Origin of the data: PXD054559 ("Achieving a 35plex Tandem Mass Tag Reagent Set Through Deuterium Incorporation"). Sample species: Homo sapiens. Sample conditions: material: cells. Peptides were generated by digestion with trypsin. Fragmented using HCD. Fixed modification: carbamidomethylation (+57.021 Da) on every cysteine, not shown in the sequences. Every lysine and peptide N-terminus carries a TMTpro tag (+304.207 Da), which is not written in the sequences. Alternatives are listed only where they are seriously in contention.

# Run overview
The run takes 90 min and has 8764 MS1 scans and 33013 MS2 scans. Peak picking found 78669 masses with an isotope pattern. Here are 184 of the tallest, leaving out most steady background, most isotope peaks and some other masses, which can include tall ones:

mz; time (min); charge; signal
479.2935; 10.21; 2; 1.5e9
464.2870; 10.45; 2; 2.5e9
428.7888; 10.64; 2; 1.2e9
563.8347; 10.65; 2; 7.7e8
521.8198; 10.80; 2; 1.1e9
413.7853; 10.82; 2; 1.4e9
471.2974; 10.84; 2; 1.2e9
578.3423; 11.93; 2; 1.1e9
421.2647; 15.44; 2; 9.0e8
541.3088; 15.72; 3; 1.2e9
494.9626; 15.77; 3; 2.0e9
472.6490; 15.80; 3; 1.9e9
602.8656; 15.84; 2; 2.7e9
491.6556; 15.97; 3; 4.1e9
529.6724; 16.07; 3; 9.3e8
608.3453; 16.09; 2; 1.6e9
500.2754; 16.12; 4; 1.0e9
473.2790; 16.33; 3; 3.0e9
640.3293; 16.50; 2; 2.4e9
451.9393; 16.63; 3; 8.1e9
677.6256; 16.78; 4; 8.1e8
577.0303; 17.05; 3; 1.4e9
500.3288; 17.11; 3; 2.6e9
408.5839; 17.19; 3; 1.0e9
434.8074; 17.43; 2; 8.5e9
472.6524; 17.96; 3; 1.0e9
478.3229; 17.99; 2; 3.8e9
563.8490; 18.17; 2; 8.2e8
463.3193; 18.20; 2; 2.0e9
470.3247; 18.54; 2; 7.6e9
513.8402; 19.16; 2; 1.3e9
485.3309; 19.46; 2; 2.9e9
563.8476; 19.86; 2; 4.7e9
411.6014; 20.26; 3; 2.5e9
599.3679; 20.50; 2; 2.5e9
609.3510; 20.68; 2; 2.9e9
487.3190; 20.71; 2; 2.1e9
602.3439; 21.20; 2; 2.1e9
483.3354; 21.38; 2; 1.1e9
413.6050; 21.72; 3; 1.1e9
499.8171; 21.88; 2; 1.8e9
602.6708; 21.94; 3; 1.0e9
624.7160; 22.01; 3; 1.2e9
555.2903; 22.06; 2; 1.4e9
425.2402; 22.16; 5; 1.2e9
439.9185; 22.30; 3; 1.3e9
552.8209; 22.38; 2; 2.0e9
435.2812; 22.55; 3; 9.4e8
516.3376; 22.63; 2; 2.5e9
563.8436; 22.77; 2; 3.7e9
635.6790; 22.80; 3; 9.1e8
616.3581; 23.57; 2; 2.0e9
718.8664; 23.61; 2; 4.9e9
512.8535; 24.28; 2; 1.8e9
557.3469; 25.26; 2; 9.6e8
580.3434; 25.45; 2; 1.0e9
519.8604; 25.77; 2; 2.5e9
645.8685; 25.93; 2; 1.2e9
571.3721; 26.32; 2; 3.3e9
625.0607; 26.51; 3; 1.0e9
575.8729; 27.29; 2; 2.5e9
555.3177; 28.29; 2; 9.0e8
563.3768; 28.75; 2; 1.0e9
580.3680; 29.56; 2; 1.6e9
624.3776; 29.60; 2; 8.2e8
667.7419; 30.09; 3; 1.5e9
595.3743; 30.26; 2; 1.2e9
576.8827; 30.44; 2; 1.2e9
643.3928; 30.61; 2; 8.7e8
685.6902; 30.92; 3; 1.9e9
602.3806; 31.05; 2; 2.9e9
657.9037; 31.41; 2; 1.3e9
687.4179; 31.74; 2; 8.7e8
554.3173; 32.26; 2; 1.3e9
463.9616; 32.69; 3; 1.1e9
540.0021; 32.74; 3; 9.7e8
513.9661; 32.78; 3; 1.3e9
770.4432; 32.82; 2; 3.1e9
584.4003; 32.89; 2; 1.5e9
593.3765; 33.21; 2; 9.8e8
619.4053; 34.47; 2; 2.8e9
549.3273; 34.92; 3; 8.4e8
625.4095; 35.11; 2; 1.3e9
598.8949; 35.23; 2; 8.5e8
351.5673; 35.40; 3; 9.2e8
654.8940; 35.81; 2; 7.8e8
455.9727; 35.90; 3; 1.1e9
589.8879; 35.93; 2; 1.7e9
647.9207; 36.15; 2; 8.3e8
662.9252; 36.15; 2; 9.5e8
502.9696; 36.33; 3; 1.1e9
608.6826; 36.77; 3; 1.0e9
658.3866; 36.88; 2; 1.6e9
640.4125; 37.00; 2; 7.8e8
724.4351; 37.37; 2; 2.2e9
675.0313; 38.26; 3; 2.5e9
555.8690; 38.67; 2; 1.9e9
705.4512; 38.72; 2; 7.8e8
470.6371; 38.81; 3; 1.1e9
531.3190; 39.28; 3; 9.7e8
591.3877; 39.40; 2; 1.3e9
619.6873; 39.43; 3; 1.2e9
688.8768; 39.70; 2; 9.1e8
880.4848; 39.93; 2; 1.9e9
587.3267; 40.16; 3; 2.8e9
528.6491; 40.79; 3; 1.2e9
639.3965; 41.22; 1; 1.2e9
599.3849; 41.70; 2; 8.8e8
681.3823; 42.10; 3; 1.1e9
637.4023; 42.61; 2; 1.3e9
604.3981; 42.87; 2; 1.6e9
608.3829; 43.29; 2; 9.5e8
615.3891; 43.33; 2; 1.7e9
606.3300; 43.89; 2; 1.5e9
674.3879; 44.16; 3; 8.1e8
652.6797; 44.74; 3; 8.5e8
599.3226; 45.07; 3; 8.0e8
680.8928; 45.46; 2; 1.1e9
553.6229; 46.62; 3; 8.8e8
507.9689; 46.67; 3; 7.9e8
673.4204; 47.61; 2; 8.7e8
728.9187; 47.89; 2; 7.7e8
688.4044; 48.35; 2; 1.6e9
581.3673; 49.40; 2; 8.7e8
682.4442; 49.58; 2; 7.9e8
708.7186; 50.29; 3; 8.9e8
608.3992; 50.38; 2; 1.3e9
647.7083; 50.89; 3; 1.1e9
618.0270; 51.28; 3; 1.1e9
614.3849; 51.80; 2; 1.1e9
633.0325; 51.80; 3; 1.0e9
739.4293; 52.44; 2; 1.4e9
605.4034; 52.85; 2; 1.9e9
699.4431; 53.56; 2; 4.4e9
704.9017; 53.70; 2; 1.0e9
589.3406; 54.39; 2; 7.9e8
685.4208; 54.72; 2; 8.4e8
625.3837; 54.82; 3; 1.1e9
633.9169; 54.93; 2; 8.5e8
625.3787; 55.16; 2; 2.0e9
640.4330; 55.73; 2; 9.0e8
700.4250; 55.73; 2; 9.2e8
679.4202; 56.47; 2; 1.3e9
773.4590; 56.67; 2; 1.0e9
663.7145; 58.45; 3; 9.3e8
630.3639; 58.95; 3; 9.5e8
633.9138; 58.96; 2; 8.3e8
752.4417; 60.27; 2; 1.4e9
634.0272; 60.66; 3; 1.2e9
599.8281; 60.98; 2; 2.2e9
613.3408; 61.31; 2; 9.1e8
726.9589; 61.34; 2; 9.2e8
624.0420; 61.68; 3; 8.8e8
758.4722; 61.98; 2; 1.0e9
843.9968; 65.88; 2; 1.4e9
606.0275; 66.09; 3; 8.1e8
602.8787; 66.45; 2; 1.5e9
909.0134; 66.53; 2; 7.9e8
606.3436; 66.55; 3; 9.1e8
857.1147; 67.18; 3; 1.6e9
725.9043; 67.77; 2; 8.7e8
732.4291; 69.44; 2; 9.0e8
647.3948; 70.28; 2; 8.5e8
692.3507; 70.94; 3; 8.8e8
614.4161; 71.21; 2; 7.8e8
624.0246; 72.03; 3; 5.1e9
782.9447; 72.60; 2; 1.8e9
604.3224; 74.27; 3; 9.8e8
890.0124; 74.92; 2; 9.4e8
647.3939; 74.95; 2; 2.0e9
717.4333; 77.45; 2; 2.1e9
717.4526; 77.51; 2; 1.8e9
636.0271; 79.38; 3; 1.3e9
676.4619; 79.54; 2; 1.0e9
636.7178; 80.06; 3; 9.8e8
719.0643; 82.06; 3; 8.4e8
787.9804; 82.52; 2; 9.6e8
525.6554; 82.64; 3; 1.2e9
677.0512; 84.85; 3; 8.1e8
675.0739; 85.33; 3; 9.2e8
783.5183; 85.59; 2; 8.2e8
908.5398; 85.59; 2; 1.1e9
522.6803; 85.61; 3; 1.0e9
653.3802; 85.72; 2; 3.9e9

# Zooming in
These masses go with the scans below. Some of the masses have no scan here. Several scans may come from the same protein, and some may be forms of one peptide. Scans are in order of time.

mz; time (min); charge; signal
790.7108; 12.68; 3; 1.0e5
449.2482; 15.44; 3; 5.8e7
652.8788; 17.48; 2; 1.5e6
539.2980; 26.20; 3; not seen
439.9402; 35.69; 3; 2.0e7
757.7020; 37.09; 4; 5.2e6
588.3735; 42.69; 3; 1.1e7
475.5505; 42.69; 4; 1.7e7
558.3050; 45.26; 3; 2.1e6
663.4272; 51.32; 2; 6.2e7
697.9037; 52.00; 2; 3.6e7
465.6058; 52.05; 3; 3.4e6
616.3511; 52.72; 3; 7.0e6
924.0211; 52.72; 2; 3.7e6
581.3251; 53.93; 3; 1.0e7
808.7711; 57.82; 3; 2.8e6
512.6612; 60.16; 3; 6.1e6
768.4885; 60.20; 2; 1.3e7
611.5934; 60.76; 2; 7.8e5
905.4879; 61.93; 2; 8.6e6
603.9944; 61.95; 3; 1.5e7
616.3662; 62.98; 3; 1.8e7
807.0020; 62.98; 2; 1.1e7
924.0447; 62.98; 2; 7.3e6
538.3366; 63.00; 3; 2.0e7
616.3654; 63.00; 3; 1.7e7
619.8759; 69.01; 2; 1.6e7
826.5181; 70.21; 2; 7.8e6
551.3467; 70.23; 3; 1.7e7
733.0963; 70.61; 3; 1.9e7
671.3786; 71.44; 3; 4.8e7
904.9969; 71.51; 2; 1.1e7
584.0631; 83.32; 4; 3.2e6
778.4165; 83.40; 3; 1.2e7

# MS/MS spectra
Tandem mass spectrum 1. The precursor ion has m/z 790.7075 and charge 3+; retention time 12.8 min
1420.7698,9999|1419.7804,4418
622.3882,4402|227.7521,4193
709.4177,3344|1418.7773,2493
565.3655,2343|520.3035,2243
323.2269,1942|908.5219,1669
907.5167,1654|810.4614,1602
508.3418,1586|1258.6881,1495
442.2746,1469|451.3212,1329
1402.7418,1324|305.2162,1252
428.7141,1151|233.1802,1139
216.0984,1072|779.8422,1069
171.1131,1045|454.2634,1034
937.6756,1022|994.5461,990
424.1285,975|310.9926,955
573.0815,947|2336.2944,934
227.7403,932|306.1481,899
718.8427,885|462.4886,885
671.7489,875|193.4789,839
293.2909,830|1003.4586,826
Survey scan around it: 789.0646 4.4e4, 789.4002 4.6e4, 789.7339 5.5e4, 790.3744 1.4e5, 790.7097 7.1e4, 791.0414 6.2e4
Candidate sequences: unknown

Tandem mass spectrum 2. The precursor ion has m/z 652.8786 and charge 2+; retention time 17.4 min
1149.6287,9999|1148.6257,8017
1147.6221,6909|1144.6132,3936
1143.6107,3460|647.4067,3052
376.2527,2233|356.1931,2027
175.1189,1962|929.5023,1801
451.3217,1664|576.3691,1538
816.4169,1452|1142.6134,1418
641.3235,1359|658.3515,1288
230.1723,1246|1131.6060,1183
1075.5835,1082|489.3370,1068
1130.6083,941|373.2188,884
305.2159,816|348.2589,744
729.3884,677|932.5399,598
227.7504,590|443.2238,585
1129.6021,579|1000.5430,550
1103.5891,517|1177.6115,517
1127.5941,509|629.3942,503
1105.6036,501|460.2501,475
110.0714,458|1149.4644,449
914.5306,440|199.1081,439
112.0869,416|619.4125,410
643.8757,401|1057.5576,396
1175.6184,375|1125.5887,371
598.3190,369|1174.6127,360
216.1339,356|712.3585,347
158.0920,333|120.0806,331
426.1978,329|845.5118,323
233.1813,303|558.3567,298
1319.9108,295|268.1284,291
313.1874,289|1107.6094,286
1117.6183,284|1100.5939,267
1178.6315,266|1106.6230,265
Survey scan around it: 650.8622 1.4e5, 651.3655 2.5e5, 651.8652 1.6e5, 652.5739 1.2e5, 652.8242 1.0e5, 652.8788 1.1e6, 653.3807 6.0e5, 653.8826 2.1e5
Candidate sequences:
- AISAPTSPTR (secure)
Annotation:
112.09 → imm(R-NH3)
158.09 → y1-NH3
175.12 → y1
305.22 → whole tag
348.26 → a1
356.19 → y3-NH3
373.22 → y3
376.25 → b1
443.22 → y4-NH3
460.25 → y4
489.34 → b2
558.36 → b3-H2O
576.37 → b3
619.41 → a4
629.39 → b4-H2O
641.32 → y6-NH3
643.88 → prec-H2O²⁺
647.41 → b4
658.35 → y6
712.36 → y7-NH3
729.39 → y7
816.42 → y8
845.51 → b6
914.53 → b7-H2O
929.50 → y9
932.54 → b7

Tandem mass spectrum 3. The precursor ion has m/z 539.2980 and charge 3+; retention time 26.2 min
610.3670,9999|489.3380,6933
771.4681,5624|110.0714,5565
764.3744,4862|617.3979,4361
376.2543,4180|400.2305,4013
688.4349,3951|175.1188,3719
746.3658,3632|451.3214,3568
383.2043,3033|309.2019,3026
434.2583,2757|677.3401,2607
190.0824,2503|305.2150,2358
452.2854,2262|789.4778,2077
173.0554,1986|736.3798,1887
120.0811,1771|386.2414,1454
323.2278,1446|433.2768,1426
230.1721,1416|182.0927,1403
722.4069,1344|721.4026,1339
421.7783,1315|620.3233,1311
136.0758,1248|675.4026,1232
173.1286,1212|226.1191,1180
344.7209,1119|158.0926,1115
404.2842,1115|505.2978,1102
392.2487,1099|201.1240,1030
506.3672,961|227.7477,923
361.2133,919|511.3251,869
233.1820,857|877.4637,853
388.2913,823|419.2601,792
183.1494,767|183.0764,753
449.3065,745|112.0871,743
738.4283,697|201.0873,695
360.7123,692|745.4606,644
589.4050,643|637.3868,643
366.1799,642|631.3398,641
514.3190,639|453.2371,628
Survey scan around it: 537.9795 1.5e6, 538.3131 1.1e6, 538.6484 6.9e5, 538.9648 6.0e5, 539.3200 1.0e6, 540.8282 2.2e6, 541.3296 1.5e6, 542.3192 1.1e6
Candidate sequences:
- EADGSLQPLPQR picked at isotope +1 (secure)
Annotation:
112.09 → imm(R-NH3)
158.09 → y1-NH3
175.12 → y1
305.22 → whole tag
383.20 → y3-NH3
400.23 → y3
434.26 → b1
452.29 → LQPL internal
505.30 → b2
610.37 → y5
620.32 → b3
677.34 → b4
721.40 → y6-NH3
722.41 → y6-NH3 M+1
736.38 → a5
738.43 → y6
746.37 → b5-H2O
764.37 → b5
877.46 → b6

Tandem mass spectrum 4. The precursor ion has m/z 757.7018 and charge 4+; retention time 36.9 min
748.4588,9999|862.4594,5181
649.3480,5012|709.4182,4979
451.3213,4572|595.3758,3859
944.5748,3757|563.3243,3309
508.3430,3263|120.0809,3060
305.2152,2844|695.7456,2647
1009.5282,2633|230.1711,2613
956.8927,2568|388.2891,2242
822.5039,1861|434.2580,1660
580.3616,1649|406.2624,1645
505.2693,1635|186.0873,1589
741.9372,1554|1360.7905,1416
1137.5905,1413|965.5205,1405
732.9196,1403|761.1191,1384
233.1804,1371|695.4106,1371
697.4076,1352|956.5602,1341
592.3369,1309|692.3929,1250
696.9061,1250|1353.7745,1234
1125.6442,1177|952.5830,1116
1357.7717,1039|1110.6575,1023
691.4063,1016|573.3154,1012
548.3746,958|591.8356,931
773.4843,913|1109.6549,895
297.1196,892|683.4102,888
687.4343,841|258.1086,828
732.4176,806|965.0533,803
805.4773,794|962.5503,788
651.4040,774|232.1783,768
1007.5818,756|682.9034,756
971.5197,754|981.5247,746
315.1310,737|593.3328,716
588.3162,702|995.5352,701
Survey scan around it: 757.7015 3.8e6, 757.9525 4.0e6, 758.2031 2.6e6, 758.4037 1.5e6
Candidate sequences:
- KEGSDGPLATSKPVPAEK (secure)
Annotation:
305.22 → whole tag
451.32 → y1
563.32 → b5²⁺
580.36 → y2
591.84 → b6²⁺
592.34 → b6²⁺ M+1
651.40 → y3
695.41 → b12³⁺
695.75 → b12³⁺ M+1
696.91 → b8²⁺
697.41 → b8²⁺ M+1
732.42 → b9²⁺
732.92 → b9²⁺ M+1
748.46 → y4
944.57 → y6
1125.64 → b5
Apparently also in the isolation window: ESQVNFQEGQLNSGK, 3+, precursor 758.41. Ions: y2 508.34, y3 595.38, b3 649.35, y4 709.42, y5 822.50, b5 862.46, y7 1007.58, b6 1009.53, b7 1137.59

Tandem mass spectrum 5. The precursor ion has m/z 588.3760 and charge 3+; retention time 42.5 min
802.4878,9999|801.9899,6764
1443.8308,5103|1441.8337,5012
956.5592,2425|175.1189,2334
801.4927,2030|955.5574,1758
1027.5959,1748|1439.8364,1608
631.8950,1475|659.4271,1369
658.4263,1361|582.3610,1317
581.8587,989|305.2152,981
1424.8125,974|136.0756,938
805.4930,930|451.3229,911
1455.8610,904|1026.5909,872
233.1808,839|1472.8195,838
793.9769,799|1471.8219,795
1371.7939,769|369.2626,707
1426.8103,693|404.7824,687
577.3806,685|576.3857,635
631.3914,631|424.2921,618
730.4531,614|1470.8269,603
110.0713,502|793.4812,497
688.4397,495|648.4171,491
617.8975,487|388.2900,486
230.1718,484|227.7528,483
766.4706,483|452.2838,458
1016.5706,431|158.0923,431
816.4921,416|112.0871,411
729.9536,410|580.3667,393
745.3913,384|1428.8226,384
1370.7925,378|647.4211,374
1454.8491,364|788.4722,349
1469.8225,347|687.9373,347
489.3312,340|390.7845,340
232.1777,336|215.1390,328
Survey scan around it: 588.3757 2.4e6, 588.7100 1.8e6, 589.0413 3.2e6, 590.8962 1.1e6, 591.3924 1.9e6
Candidate sequences:
- KAPAEGVLTLR (secure)
Annotation:
112.09 → imm(R-NH3)
158.09 → y1-NH3
175.12 → y1
305.22 → whole tag
369.26 → b1²⁺
404.78 → b2²⁺
581.86 → b6²⁺
582.36 → b6²⁺ M+1
631.39 → b7²⁺
658.43 → y6
687.94 → b8²⁺
688.44 → b8²⁺ M+1
729.95 → b9-NH3²⁺
730.45 → b9-NH3²⁺ M+1
955.56 → y9
1026.59 → y10

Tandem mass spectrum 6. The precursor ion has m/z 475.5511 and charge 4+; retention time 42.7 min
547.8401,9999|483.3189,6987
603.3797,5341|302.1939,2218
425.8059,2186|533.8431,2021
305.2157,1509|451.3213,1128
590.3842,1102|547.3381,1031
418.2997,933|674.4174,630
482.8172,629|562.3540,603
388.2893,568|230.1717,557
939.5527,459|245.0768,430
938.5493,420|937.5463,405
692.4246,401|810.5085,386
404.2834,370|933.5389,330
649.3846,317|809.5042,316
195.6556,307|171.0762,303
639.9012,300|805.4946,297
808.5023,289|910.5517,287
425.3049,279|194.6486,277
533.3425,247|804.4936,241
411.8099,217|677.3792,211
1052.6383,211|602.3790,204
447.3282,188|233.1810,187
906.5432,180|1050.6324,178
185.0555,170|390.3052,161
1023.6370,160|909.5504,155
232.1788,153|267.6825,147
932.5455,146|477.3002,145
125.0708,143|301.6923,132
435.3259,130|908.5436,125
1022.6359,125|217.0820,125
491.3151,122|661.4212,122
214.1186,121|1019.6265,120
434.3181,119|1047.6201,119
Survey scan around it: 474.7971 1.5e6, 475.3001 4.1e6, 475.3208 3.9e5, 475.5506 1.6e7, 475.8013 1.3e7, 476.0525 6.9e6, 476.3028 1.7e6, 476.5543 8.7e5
Candidate sequences:
- LKDELAST(-h2o)K (probable)
- LKDELAS(-h2o)TK (outside chance)
Too few site-determining ions to place the modification firmly.
Annotation under the best match:
171.08 → ST(-h2o) internal
217.08 → DE-CO internal
245.08 → DE internal
267.68 → y2²⁺
302.19 → y3-H2O²⁺
305.22 → whole tag
390.31 → a1
418.30 → b1
425.81 → b2²⁺
451.32 → y1
483.32 → b3²⁺
547.84 → b4²⁺
603.38 → y3-H2O
639.90 → b6²⁺
674.42 → y4-H2O
677.38 → KDE internal
692.42 → y4

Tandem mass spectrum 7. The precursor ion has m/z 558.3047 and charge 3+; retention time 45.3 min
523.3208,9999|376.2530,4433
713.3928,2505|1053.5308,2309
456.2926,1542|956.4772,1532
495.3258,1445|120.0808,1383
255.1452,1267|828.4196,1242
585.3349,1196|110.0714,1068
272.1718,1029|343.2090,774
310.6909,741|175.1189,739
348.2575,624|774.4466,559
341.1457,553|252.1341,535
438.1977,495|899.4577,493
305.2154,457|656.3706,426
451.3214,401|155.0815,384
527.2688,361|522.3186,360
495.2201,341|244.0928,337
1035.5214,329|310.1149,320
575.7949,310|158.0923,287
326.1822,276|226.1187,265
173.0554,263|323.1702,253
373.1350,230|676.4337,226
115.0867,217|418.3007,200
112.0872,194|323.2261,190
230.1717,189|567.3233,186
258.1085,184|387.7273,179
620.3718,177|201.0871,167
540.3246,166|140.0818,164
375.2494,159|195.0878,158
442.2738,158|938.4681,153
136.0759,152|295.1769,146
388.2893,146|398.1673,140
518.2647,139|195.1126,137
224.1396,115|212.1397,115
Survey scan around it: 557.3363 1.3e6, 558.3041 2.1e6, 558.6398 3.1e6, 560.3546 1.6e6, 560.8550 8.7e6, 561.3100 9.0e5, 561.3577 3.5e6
Candidate sequences:
- AFPPGADGAELAPR (secure)
Annotation:
112.09 → imm(R-NH3)
120.08 → imm(F)
155.08 → PG internal
158.09 → y1-NH3
173.06 → DG internal
175.12 → y1
195.11 → PP internal
201.09 → AE internal
226.12 → PGA internal
244.09 → GAD internal
252.13 → PPG internal
255.15 → y2-NH3
258.11 → GAE internal
272.17 → y2
305.22 → whole tag
323.17 → PPGA internal
326.18 → y3-NH3
341.15 → PGAD internal
343.21 → y3
348.26 → a1
373.14 → DGAE internal
376.25 → b1
398.17 → PGADG internal
438.20 → PPGAD internal
456.29 → y4
495.22 → PPGADG internal
495.33 → a2
518.26 → y11-H2O²⁺
523.32 → b2
527.27 → y11²⁺
567.32 → y5-H2O
575.79 → y12²⁺
585.33 → y5
620.37 → b3
656.37 → y6
713.39 → y7
774.45 → b5
828.42 → y8
899.46 → y9
938.47 → y10-H2O
956.48 → y10
1035.52 → y11-H2O
1053.53 → y11

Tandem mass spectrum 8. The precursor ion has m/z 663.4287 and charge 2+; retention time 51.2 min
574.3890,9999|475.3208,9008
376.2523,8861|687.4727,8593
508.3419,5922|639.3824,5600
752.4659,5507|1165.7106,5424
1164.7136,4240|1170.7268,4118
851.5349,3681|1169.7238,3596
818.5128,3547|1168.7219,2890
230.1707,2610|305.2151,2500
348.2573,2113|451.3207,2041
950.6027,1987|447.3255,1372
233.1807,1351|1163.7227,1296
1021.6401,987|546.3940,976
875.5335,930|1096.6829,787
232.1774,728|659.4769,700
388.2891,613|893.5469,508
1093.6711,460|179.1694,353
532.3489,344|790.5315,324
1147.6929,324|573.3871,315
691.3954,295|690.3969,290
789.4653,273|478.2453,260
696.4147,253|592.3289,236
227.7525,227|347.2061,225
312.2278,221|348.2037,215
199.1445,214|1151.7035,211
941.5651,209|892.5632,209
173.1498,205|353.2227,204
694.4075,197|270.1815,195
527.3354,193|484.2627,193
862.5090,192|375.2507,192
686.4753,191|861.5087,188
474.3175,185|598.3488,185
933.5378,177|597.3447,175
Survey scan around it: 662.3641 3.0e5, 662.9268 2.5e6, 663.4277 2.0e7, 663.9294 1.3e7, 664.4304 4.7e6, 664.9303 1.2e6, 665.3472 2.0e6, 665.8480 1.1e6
Candidate sequences:
- AVVLMGK (secure)
Annotation:
199.14 → VV internal
305.22 → whole tag
312.23 → VVL internal
348.26 → a1
376.25 → b1
447.33 → a2
451.32 → y1
475.32 → b2
508.34 → y2
546.39 → a3
574.39 → b3
639.38 → y3
659.48 → a4
687.47 → b4
752.47 → y4
818.51 → b5
851.53 → y5
875.53 → b6
950.60 → y6

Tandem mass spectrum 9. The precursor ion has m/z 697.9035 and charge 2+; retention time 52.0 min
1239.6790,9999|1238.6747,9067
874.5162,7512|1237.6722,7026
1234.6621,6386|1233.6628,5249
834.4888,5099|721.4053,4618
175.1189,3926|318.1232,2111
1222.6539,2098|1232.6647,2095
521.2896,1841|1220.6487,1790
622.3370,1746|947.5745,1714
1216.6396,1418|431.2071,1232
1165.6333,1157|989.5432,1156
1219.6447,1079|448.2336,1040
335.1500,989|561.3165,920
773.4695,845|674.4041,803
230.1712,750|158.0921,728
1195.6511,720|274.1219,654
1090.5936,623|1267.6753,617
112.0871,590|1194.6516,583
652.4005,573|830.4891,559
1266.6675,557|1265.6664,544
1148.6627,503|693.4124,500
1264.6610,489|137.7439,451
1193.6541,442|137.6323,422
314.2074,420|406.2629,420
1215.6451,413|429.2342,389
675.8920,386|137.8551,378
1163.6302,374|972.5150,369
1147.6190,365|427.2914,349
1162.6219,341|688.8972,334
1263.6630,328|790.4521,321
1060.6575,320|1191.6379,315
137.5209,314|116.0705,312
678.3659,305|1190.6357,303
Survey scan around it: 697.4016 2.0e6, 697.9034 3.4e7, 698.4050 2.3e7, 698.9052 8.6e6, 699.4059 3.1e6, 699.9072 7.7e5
Candidate sequences:
- TDTVLILCR (secure)
Annotation:
112.09 → imm(R-NH3)
158.09 → y1-NH3
175.12 → y1
314.21 → TVL internal
318.12 → y2-NH3
335.15 → y2
406.26 → b1
427.29 → TVLI internal
429.23 → DTVL internal
431.21 → y3-NH3
448.23 → y3
521.29 → b2
561.32 → y4
622.34 → b3
674.40 → y5
688.90 → prec-H2O²⁺
693.41 → a4
721.41 → b4
773.47 → y6
834.49 → b5
874.52 → y7
947.57 → b6
972.52 → y8-NH3
989.54 → y8
1060.66 → b7

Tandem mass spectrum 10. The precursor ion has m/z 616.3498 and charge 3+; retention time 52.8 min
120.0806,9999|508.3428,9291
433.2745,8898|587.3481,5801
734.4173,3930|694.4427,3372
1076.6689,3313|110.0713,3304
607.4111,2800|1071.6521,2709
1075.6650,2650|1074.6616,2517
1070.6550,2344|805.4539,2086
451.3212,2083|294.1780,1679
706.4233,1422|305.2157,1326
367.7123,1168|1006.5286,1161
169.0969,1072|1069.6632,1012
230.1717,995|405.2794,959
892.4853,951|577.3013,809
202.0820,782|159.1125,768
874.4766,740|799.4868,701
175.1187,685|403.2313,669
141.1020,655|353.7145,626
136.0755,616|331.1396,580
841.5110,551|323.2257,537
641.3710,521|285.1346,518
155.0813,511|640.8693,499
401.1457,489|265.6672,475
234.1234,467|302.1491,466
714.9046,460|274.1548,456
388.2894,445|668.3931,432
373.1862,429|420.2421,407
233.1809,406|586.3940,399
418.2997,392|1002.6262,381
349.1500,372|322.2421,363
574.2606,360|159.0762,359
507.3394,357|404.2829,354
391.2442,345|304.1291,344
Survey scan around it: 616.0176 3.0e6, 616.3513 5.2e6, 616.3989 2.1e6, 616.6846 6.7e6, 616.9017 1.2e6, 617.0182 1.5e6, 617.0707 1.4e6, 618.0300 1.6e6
Candidate sequences:
- QPGFASNFSVGK (secure)
Annotation:
120.08 → imm(F)
155.08 → PG internal
159.08 → AS internal
202.08 → SN internal
302.15 → PGF internal
305.22 → whole tag
331.14 → SNF-H2O internal
349.15 → SNF internal
373.19 → PGFA internal
405.28 → a1
433.27 → b1
451.32 → y1
508.34 → y2
574.26 → PGFASN internal
587.35 → b3
607.41 → y3
694.44 → y4
706.42 → a4
734.42 → b4
805.45 → b5
841.51 → y5
874.48 → b6-H2O
892.49 → b6
1006.53 → b7

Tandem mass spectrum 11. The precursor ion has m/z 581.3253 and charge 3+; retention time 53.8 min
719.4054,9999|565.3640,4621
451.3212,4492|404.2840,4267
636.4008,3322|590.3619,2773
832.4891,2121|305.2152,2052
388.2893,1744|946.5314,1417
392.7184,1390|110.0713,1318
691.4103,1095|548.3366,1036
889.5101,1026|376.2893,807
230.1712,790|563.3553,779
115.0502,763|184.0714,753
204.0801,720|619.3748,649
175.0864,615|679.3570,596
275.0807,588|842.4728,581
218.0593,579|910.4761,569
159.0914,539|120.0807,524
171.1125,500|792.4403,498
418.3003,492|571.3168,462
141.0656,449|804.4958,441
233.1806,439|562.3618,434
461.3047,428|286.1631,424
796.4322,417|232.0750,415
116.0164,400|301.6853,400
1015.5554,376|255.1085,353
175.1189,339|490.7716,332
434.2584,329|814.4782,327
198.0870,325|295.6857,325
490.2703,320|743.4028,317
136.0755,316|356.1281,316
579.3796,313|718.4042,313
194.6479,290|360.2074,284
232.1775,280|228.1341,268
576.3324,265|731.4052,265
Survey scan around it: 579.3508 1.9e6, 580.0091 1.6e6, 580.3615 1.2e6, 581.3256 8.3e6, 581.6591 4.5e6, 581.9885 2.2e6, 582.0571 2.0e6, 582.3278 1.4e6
Candidate sequences:
- VWELGGCANK (secure)
Annotation:
115.05 → GG internal
159.09 → imm(W)
171.11 → LG internal
204.08 → CA-CO internal
218.06 → GC internal
228.13 → LGG internal
232.08 → CA internal
275.08 → GGC internal
305.22 → whole tag
376.29 → a1
404.28 → b1
451.32 → y1
548.34 → y2-NH3
562.36 → a2
565.36 → y2
590.36 → b2
619.37 → y3-NH3
636.40 → y3
691.41 → a3
719.41 → b3
796.43 → y4
804.50 → a4
814.48 → b4-H2O
832.49 → b4
889.51 → b5
910.48 → y6
946.53 → b6

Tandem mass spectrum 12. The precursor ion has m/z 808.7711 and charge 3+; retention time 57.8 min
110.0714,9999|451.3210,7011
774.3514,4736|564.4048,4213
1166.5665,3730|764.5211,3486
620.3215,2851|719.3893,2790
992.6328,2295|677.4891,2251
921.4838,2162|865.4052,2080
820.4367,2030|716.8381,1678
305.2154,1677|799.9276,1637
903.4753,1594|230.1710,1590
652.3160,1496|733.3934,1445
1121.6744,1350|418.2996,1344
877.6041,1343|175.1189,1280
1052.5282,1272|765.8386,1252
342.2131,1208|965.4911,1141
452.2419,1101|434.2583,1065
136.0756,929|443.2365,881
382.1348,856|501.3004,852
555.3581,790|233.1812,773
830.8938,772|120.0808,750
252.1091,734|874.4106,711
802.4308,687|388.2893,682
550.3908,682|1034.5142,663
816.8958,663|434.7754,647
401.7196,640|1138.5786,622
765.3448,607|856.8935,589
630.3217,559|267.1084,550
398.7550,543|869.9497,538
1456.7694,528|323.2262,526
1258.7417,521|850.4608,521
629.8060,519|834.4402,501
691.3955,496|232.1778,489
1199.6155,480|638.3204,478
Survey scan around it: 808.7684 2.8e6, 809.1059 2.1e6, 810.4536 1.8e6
Candidate sequences:
- EGEVTTMNHEDLSLLK (secure)
Annotation:
110.07 → imm(H)
252.11 → NH internal
267.11 → HE internal
305.22 → whole tag
382.13 → HED internal
434.26 → b1
451.32 → y1
564.40 → y2
620.32 → b3
652.32 → b9²⁺
677.49 → y3
691.40 → a4
716.84 → b10²⁺
719.39 → b4
764.52 → y4
765.34 → b11-H2O²⁺
765.84 → b11-NH3²⁺
774.35 → b11²⁺
802.43 → b5-H2O
820.44 → b5
830.89 → b12²⁺
865.41 → b13-H2O²⁺
874.41 → b13²⁺
877.60 → y5
903.48 → b6-H2O
921.48 → b6
992.63 → y6
1034.51 → b7-H2O
1052.53 → b7
1121.67 → y7
1138.58 → a8
1166.57 → b8
1258.74 → y8

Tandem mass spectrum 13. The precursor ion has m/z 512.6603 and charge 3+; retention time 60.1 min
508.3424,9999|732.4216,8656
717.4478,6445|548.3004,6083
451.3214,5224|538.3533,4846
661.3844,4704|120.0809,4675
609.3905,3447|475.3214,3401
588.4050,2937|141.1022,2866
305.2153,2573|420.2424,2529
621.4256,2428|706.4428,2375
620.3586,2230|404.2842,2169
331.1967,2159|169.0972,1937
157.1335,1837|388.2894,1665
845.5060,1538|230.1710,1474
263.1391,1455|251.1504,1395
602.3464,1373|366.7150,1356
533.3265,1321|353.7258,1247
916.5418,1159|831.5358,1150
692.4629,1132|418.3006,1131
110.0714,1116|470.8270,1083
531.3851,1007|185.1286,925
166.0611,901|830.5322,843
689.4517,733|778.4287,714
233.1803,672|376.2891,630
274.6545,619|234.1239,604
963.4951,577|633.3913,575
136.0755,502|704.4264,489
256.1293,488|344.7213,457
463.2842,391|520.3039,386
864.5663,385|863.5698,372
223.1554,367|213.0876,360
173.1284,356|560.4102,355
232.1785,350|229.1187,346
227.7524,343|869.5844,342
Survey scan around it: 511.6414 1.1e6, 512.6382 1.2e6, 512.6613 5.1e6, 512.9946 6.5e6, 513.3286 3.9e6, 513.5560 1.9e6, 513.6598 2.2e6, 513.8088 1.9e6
Candidate sequences:
- VALELPASK (secure)
Annotation:
256.13 → PAS internal
305.22 → whole tag
344.72 → y4-H2O²⁺
353.73 → y4²⁺
376.29 → a1
404.28 → b1
451.32 → y1
475.32 → b2
538.35 → y2
560.41 → a3
588.41 → b3
609.39 → y3
689.45 → a4
706.44 → y4
717.45 → b4
830.53 → b5

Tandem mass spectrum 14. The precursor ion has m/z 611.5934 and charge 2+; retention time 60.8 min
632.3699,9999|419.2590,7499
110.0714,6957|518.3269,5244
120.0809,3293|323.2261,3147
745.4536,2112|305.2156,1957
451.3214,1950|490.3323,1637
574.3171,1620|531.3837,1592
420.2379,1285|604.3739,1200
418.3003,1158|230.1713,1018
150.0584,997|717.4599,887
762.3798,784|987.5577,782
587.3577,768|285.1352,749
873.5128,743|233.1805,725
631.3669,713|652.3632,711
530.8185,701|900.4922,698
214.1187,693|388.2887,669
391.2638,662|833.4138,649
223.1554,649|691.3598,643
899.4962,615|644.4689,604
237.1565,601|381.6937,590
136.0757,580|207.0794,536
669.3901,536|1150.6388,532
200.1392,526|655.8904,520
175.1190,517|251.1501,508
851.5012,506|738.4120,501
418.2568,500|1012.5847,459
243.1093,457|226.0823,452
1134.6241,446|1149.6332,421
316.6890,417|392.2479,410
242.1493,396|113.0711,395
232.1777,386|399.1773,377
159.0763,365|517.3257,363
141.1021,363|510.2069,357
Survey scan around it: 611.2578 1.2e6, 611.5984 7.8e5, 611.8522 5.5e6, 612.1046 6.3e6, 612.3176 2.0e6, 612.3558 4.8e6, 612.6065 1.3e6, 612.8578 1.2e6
Candidate sequences: none found

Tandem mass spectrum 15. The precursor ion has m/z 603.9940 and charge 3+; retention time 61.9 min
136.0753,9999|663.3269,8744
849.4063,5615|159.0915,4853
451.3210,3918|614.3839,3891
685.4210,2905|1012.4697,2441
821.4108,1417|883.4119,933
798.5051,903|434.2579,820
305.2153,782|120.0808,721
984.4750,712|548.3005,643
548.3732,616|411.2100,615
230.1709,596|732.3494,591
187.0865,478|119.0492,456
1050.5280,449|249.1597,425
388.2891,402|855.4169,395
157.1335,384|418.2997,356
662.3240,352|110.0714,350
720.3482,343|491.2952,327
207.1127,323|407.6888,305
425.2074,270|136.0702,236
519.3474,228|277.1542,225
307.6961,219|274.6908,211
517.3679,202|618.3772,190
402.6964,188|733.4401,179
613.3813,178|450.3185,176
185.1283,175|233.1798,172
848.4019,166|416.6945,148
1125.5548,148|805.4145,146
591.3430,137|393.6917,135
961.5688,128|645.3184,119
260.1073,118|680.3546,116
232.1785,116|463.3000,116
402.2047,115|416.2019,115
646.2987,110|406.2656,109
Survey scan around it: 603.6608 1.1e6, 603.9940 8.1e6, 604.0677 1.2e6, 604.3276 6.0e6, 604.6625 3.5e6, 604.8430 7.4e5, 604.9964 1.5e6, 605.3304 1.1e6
Candidate sequences:
- ENDWYLAYK (secure)
Annotation:
136.08 → imm(Y)
157.13 → LA-CO internal
159.09 → imm(W)
185.13 → LA internal
249.16 → YL-CO internal
277.15 → YL internal
305.22 → whole tag
307.70 → y2²⁺
406.27 → a1
434.26 → b1
451.32 → y1
548.30 → b2
614.38 → y2
645.32 → b3-H2O
646.30 → b3-NH3
663.33 → b3
680.35 → y8-NH3²⁺
685.42 → y3
798.51 → y4
821.41 → a4
849.41 → b4
961.57 → y5
984.48 → a5
1012.47 → b5
1125.55 → b6

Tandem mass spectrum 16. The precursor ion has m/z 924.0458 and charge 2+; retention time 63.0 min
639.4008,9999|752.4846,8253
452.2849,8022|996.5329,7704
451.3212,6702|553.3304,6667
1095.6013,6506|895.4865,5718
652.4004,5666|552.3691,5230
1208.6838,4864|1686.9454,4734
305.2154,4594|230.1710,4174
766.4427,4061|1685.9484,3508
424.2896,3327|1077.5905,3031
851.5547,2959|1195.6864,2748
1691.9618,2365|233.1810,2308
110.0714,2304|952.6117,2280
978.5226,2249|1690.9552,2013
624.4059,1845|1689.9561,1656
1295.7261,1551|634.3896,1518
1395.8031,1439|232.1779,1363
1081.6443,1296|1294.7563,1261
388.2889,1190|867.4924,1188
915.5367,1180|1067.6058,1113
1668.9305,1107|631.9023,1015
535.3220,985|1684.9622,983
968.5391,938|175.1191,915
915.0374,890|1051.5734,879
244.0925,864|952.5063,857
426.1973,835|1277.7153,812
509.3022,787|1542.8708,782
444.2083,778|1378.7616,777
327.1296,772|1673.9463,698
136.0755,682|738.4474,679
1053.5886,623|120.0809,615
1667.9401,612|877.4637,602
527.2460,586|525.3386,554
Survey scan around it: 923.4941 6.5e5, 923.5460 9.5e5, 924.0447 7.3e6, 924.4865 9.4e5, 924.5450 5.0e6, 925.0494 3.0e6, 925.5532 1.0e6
Candidate sequences:
- FTVNETVLSTK (secure)
Annotation:
120.08 → imm(F)
244.09 → NE internal
305.22 → whole tag
424.29 → a1
444.21 → TVNE internal
451.32 → y1
452.28 → b1
525.34 → a2
535.32 → b2-H2O
552.37 → y2
553.33 → b2
624.41 → a3
634.39 → b3-H2O
639.40 → y3
652.40 → b3
738.45 → a4
752.48 → y4
766.44 → b4
851.55 → y5
867.49 → a5
895.49 → b5
915.04 → prec-H2O²⁺
915.54 → prec-NH3²⁺
968.54 → a6
978.52 → b6-H2O
996.53 → b6
1067.61 → a7
1077.59 → b7-H2O
1081.64 → y7
1095.60 → b7
1195.69 → y8
1208.68 → b8
1277.72 → b9-H2O
1294.76 → y9
1295.73 → b9
1378.76 → b10-H2O
1395.80 → y10

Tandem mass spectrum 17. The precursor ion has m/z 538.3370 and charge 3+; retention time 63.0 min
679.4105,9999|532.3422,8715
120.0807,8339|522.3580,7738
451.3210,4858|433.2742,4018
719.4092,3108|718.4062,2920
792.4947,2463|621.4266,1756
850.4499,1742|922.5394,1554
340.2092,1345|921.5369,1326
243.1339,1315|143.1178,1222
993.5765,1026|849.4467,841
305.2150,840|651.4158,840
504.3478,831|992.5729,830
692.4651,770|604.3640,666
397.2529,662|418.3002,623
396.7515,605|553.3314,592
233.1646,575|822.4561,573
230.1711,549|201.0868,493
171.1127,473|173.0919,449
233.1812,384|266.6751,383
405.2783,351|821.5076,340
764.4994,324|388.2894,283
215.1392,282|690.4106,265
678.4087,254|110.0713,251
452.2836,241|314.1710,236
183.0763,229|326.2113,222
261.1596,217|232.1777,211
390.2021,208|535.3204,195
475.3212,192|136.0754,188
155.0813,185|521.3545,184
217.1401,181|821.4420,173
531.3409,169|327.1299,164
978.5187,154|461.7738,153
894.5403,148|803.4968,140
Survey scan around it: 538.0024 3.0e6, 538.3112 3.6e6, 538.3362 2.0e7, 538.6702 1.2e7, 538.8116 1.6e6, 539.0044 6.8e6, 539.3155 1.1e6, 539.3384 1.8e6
Candidate sequences:
- QVFIEAVAK (secure)
Annotation:
120.08 → imm(F)
143.12 → AV-CO internal
171.11 → AV internal
173.09 → EA-CO internal
183.08 → EA-H2O internal
201.09 → EA internal
215.14 → IE-CO internal
233.16 → FI-CO internal
243.13 → IE internal
261.16 → FI internal
305.22 → whole tag
314.17 → IEA internal
390.20 → FIE internal
405.28 → a1
433.27 → b1
451.32 → y1
504.35 → a2
522.36 → y2
532.34 → b2
621.43 → y3
651.42 → a3
679.41 → b3
692.47 → y4
764.50 → a4
792.49 → b4
803.50 → y5-H2O
821.51 → y5
921.54 → b5
922.54 → b5 M+1
992.57 → b6
993.58 → b6 M+1

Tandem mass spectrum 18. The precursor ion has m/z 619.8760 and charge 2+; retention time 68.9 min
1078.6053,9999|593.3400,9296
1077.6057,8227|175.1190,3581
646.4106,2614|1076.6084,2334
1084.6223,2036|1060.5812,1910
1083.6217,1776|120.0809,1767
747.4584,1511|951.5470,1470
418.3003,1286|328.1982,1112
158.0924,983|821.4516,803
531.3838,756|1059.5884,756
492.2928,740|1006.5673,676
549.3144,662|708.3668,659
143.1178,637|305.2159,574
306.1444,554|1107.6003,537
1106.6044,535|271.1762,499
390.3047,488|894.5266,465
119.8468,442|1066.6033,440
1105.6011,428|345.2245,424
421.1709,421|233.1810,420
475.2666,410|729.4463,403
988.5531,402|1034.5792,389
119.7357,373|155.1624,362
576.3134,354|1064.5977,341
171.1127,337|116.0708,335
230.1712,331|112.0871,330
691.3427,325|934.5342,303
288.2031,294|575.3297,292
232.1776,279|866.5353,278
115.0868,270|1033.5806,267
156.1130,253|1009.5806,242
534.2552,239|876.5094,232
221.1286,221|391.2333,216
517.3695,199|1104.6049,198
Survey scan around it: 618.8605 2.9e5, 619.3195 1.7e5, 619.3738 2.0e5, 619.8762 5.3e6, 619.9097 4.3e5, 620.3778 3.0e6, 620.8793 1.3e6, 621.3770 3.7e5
Candidate sequences:
- LIDTFGIR (secure)
Annotation:
112.09 → imm(R-NH3)
120.08 → imm(F)
143.12 → GI-CO internal
158.09 → y1-NH3
171.11 → GI internal
175.12 → y1
271.18 → y2-NH3
288.20 → y2
305.22 → whole tag
306.14 → TFG internal
328.20 → y3-NH3
345.22 → y3
390.30 → a1
418.30 → b1
421.17 → DTFG internal
475.27 → y4-NH3
492.29 → y4
531.38 → b2
575.33 → y5-H2O
576.31 → y5-NH3
593.34 → y5
646.41 → b3
691.34 → y6-NH3
708.37 → y6
729.45 → b4-H2O
747.46 → b4
821.45 → y7
866.54 → a5
876.51 → b5-H2O
894.53 → b5
951.55 → b6

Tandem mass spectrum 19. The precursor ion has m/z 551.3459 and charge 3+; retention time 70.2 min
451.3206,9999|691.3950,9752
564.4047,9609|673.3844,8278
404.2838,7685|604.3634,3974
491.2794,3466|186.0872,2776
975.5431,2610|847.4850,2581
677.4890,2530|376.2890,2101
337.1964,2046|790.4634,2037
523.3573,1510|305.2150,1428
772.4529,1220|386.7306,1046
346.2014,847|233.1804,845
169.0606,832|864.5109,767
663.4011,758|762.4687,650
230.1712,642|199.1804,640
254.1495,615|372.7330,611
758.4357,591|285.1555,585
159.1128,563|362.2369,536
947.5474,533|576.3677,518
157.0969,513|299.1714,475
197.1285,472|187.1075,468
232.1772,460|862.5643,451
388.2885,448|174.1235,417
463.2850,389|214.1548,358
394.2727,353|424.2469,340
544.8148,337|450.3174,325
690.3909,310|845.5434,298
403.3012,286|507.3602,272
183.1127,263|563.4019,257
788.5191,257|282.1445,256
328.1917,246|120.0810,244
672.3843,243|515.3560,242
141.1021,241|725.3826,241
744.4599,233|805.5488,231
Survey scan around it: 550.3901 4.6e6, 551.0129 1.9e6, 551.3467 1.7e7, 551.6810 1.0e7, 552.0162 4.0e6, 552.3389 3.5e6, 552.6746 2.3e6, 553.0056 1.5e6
Candidate sequences:
- GELSVGQLLK (secure)
Annotation:
157.10 → VG internal
159.11 → SV-CO internal
186.09 → GQ internal
187.11 → SV internal
285.16 → VGQ internal
299.17 → GQL internal
305.22 → whole tag
362.24 → b1
451.32 → y1
463.29 → a2
491.28 → b2
564.40 → y2
576.37 → a3
604.36 → b3
663.40 → a4
673.38 → b4-H2O
677.49 → y3
691.40 → b4
762.47 → a5
772.45 → b5-H2O
788.52 → y4-NH3
790.46 → b5
805.55 → y4
845.54 → y5-NH3
847.49 → b6
862.56 → y5
947.55 → a7
975.54 → b7

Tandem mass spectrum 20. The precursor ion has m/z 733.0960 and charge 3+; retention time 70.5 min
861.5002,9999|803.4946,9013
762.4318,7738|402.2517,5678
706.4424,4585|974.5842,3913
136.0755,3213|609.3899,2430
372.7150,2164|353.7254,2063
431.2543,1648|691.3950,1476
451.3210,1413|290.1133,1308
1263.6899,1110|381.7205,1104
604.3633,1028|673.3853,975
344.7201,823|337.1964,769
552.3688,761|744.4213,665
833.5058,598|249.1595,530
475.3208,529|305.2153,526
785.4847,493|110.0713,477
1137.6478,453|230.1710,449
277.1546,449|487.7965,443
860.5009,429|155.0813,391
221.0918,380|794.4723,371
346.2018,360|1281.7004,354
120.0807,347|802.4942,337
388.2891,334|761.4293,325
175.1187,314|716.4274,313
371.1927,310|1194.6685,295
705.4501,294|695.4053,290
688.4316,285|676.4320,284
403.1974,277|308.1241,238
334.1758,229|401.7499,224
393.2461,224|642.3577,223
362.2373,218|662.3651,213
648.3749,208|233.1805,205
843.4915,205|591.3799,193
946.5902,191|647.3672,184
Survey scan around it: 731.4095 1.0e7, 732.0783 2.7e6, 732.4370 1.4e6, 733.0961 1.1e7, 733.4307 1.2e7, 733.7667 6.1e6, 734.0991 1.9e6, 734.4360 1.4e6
Candidate sequences:
- GLESAVIYGSLPPGTK (secure)
Annotation:
136.08 → imm(Y)
155.08 → PG internal
221.09 → YG internal
249.16 → IY-CO internal
277.15 → IY internal
290.11 → YGS-H2O internal
305.22 → whole tag
308.12 → YGS internal
334.18 → IYG internal
344.72 → y4-H2O²⁺
353.73 → y4²⁺
362.24 → b1
393.25 → y5-H2O²⁺
402.25 → y5²⁺
451.32 → y1
475.32 → b2
552.37 → y2
591.38 → y3-H2O
604.36 → b3
609.39 → y3
673.39 → b4-H2O
688.43 → y4-H2O
691.40 → b4
706.44 → y4
744.42 → b5-H2O
762.43 → b5
785.48 → y5-H2O
803.49 → y5
833.51 → a6
843.49 → b6-H2O
861.50 → b6
946.59 → a7
974.58 → b7
1137.65 → b8
1194.67 → b9
1263.69 → b10-H2O
1281.70 → b10

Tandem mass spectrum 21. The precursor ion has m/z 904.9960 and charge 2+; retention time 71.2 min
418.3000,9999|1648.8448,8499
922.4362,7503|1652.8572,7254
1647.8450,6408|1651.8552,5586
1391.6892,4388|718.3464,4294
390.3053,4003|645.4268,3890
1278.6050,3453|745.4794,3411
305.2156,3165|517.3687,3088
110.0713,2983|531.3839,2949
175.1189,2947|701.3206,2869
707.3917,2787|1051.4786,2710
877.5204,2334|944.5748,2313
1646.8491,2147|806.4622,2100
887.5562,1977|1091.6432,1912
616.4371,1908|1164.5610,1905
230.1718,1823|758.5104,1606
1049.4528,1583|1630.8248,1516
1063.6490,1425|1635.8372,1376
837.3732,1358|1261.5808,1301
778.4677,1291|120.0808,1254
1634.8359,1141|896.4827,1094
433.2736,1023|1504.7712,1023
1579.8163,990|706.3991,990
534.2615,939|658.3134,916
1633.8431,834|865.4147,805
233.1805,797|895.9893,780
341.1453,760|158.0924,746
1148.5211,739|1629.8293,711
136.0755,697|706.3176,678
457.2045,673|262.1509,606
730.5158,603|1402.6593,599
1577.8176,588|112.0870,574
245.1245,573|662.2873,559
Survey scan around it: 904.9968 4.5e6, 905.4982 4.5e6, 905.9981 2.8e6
Candidate sequences:
- LLNLEGFPSGSQSR (secure)
Annotation:
112.09 → imm(R-NH3)
120.08 → imm(F)
158.09 → y1-NH3
175.12 → y1
245.12 → y2-NH3
262.15 → y2
305.22 → whole tag
390.31 → a1
418.30 → b1
457.20 → PSGSQ internal
531.38 → b2
534.26 → y5
645.43 → b3
701.32 → y7-NH3
718.35 → y7
730.52 → a4
758.51 → b4
865.41 → y8
887.56 → b5
895.99 → prec-H2O²⁺
896.48 → prec-NH3²⁺
922.44 → y9
944.57 → b6
1051.48 → y10
1063.65 → a7
1091.64 → b7
1164.56 → y11
1261.58 → y12-NH3
1278.61 → y12
1391.69 → y13

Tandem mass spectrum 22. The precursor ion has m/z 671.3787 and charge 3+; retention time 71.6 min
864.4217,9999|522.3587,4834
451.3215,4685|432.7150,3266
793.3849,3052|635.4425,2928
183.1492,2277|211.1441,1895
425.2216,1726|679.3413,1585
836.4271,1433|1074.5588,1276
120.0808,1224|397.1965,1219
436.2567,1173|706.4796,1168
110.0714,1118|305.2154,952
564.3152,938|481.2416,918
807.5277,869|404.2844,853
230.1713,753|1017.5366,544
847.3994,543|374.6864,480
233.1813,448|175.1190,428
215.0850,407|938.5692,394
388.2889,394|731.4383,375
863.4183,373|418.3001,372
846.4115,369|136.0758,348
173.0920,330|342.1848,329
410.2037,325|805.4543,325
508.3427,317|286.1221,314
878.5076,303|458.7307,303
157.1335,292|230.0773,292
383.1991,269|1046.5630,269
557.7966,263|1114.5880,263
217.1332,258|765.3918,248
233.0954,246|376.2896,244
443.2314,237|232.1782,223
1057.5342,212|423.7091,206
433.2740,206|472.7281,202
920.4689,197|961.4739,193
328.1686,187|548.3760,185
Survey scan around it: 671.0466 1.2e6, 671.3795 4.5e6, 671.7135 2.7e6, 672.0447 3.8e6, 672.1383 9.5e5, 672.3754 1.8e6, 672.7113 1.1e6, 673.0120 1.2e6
Candidate sequences:
- MQDNAPLMTALAK (secure)
Annotation:
173.09 → TA internal
183.15 → PL-CO internal
211.14 → PL internal
215.09 → MT-H2O internal
230.08 → DN internal
233.10 → MT internal
305.22 → whole tag
342.18 → PLM internal
436.26 → b1
443.23 → PLMT internal
451.32 → y1
522.36 → y2
564.32 → b2
635.44 → y3
679.34 → b3
706.48 → y4
765.39 → a4
793.38 → b4
807.53 → y5
836.43 → a5
846.41 → b5-H2O
847.40 → b5-NH3
864.42 → b5
938.57 → y6
961.47 → b6
1046.56 → a7
1057.53 → b7-NH3
1074.56 → b7

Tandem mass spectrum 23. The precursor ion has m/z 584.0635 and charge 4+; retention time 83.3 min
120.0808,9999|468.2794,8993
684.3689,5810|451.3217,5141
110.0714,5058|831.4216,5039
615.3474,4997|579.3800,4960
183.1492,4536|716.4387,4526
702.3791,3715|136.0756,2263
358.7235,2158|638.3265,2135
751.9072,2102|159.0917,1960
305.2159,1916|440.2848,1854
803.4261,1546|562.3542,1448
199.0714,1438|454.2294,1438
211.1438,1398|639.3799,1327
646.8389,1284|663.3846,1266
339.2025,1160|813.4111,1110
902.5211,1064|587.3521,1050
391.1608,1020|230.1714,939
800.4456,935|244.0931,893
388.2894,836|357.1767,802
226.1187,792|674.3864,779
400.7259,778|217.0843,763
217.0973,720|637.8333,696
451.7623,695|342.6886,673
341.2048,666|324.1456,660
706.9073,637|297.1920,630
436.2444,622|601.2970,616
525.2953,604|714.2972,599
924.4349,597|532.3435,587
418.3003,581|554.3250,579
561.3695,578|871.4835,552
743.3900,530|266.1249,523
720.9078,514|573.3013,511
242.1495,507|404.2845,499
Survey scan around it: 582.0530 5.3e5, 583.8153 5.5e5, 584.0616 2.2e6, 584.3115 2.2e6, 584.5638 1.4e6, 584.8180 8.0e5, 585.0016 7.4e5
Candidate sequences:
- YFSEPLQDFWHQK (secure)
Annotation:
110.07 → imm(H)
120.08 → imm(F)
136.08 → imm(Y)
159.09 → imm(W)
183.15 → PL-CO internal
199.07 → SE-H2O internal
211.14 → PL internal
217.08 → SE internal
242.15 → LQ internal
244.09 → QD internal
266.12 → HQ internal
305.22 → whole tag
324.15 → WH internal
339.20 → PLQ internal
357.18 → LQD internal
358.72 → y3²⁺
391.16 → QDF internal
440.28 → a1
451.32 → y1
451.76 → y4²⁺
454.23 → PLQD internal
468.28 → b1
525.30 → y5²⁺
561.37 → y2-H2O
562.35 → y2-NH3
579.38 → y2
587.35 → a2
601.30 → PLQDF internal
615.35 → b2
637.83 → y7-H2O²⁺
638.33 → y7-NH3²⁺
646.84 → y7²⁺
674.39 → a3
684.37 → b3-H2O
702.38 → b3
716.44 → y3
743.39 → y9-NH3²⁺
751.91 → y9²⁺
803.43 → a4
813.41 → b4-H2O
831.42 → b4
902.52 → y4

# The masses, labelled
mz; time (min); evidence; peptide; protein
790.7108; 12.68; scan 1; unlabelled; -
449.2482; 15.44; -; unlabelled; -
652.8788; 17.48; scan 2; AISAPTSPTR; MIEF1
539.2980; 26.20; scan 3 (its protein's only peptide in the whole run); EADGSLQPLPQR picked at isotope +1; AARS2 (rests on one peptide)
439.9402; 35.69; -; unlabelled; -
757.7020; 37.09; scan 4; KEGSDGPLATSKPVPAEK; SRPRA
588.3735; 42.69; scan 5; KAPAEGVLTLR; EPS8L2
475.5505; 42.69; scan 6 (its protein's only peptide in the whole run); LKDELAST(-h2o)K (site uncertain); BCAP31 (rests on one peptide)
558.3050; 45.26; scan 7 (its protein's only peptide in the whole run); AFPPGADGAELAPR; CCDC117 (rests on one peptide)
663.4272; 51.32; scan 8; AVVLMGK; RPLP0
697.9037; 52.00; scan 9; TDTVLILCR; CACYBP
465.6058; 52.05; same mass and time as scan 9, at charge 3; TDTVLILCR; CACYBP
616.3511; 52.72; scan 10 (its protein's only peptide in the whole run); QPGFASNFSVGK; TDRD7 (rests on one peptide)
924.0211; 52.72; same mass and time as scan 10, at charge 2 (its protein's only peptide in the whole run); QPGFASNFSVGK; TDRD7 (rests on one peptide)
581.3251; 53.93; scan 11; VWELGGCANK; SRPRA
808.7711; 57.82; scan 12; EGEVTTMNHEDLSLLK; SUPV3L1
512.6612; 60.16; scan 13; VALELPASK; URB1
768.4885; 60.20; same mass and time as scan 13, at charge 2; VALELPASK; URB1
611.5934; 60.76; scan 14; unlabelled; -
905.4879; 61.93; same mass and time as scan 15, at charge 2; ENDWYLAYK; MSH2
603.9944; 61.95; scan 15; ENDWYLAYK; MSH2
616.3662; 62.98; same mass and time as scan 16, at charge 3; FTVNETVLSTK; URB1
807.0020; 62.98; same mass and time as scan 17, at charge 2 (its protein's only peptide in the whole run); QVFIEAVAK; TOP3A (rests on one peptide)
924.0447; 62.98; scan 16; FTVNETVLSTK; URB1
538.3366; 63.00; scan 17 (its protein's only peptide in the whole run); QVFIEAVAK; TOP3A (rests on one peptide)
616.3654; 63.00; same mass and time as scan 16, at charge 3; FTVNETVLSTK; URB1
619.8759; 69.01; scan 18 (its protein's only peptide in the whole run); LIDTFGIR; FZD6 (rests on one peptide)
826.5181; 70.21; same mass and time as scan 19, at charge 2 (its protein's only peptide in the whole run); GELSVGQLLK; ACOT11 (rests on one peptide)
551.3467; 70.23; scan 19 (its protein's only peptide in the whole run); GELSVGQLLK; ACOT11 (rests on one peptide)
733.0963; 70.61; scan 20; GLESAVIYGSLPPGTK; SUPV3L1
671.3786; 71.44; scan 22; MQDNAPLMTALAK; SRPRA
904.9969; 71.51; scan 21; LLNLEGFPSGSQSR; SUPV3L1
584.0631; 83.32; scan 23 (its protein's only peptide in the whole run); YFSEPLQDFWHQK; NISCH (rests on one peptide)
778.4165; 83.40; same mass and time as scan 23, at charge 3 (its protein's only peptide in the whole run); YFSEPLQDFWHQK; NISCH (rests on one peptide)

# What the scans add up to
- Scans 4, 11 and 22: 3 peptides of Signal recognition particle receptor subunit alpha (SRPRA, P08240). These scans cover residues 174-191, 247-256 and 525-537 of its 638 residues.
- Scans 12, 20 and 21: 3 peptides of ATP-dependent RNA helicase SUPV3L1, mitochondrial (SUPV3L1, Q8IYB8). These scans cover residues 389-404, 480-495 and 685-698 of its 786 residues.
- Scans 13 and 16: 2 peptides of Nucleolar pre-ribosomal-associated protein 1 (URB1, O60287). These scans cover residues 608-616 and 1966-1976 of its 2271 residues.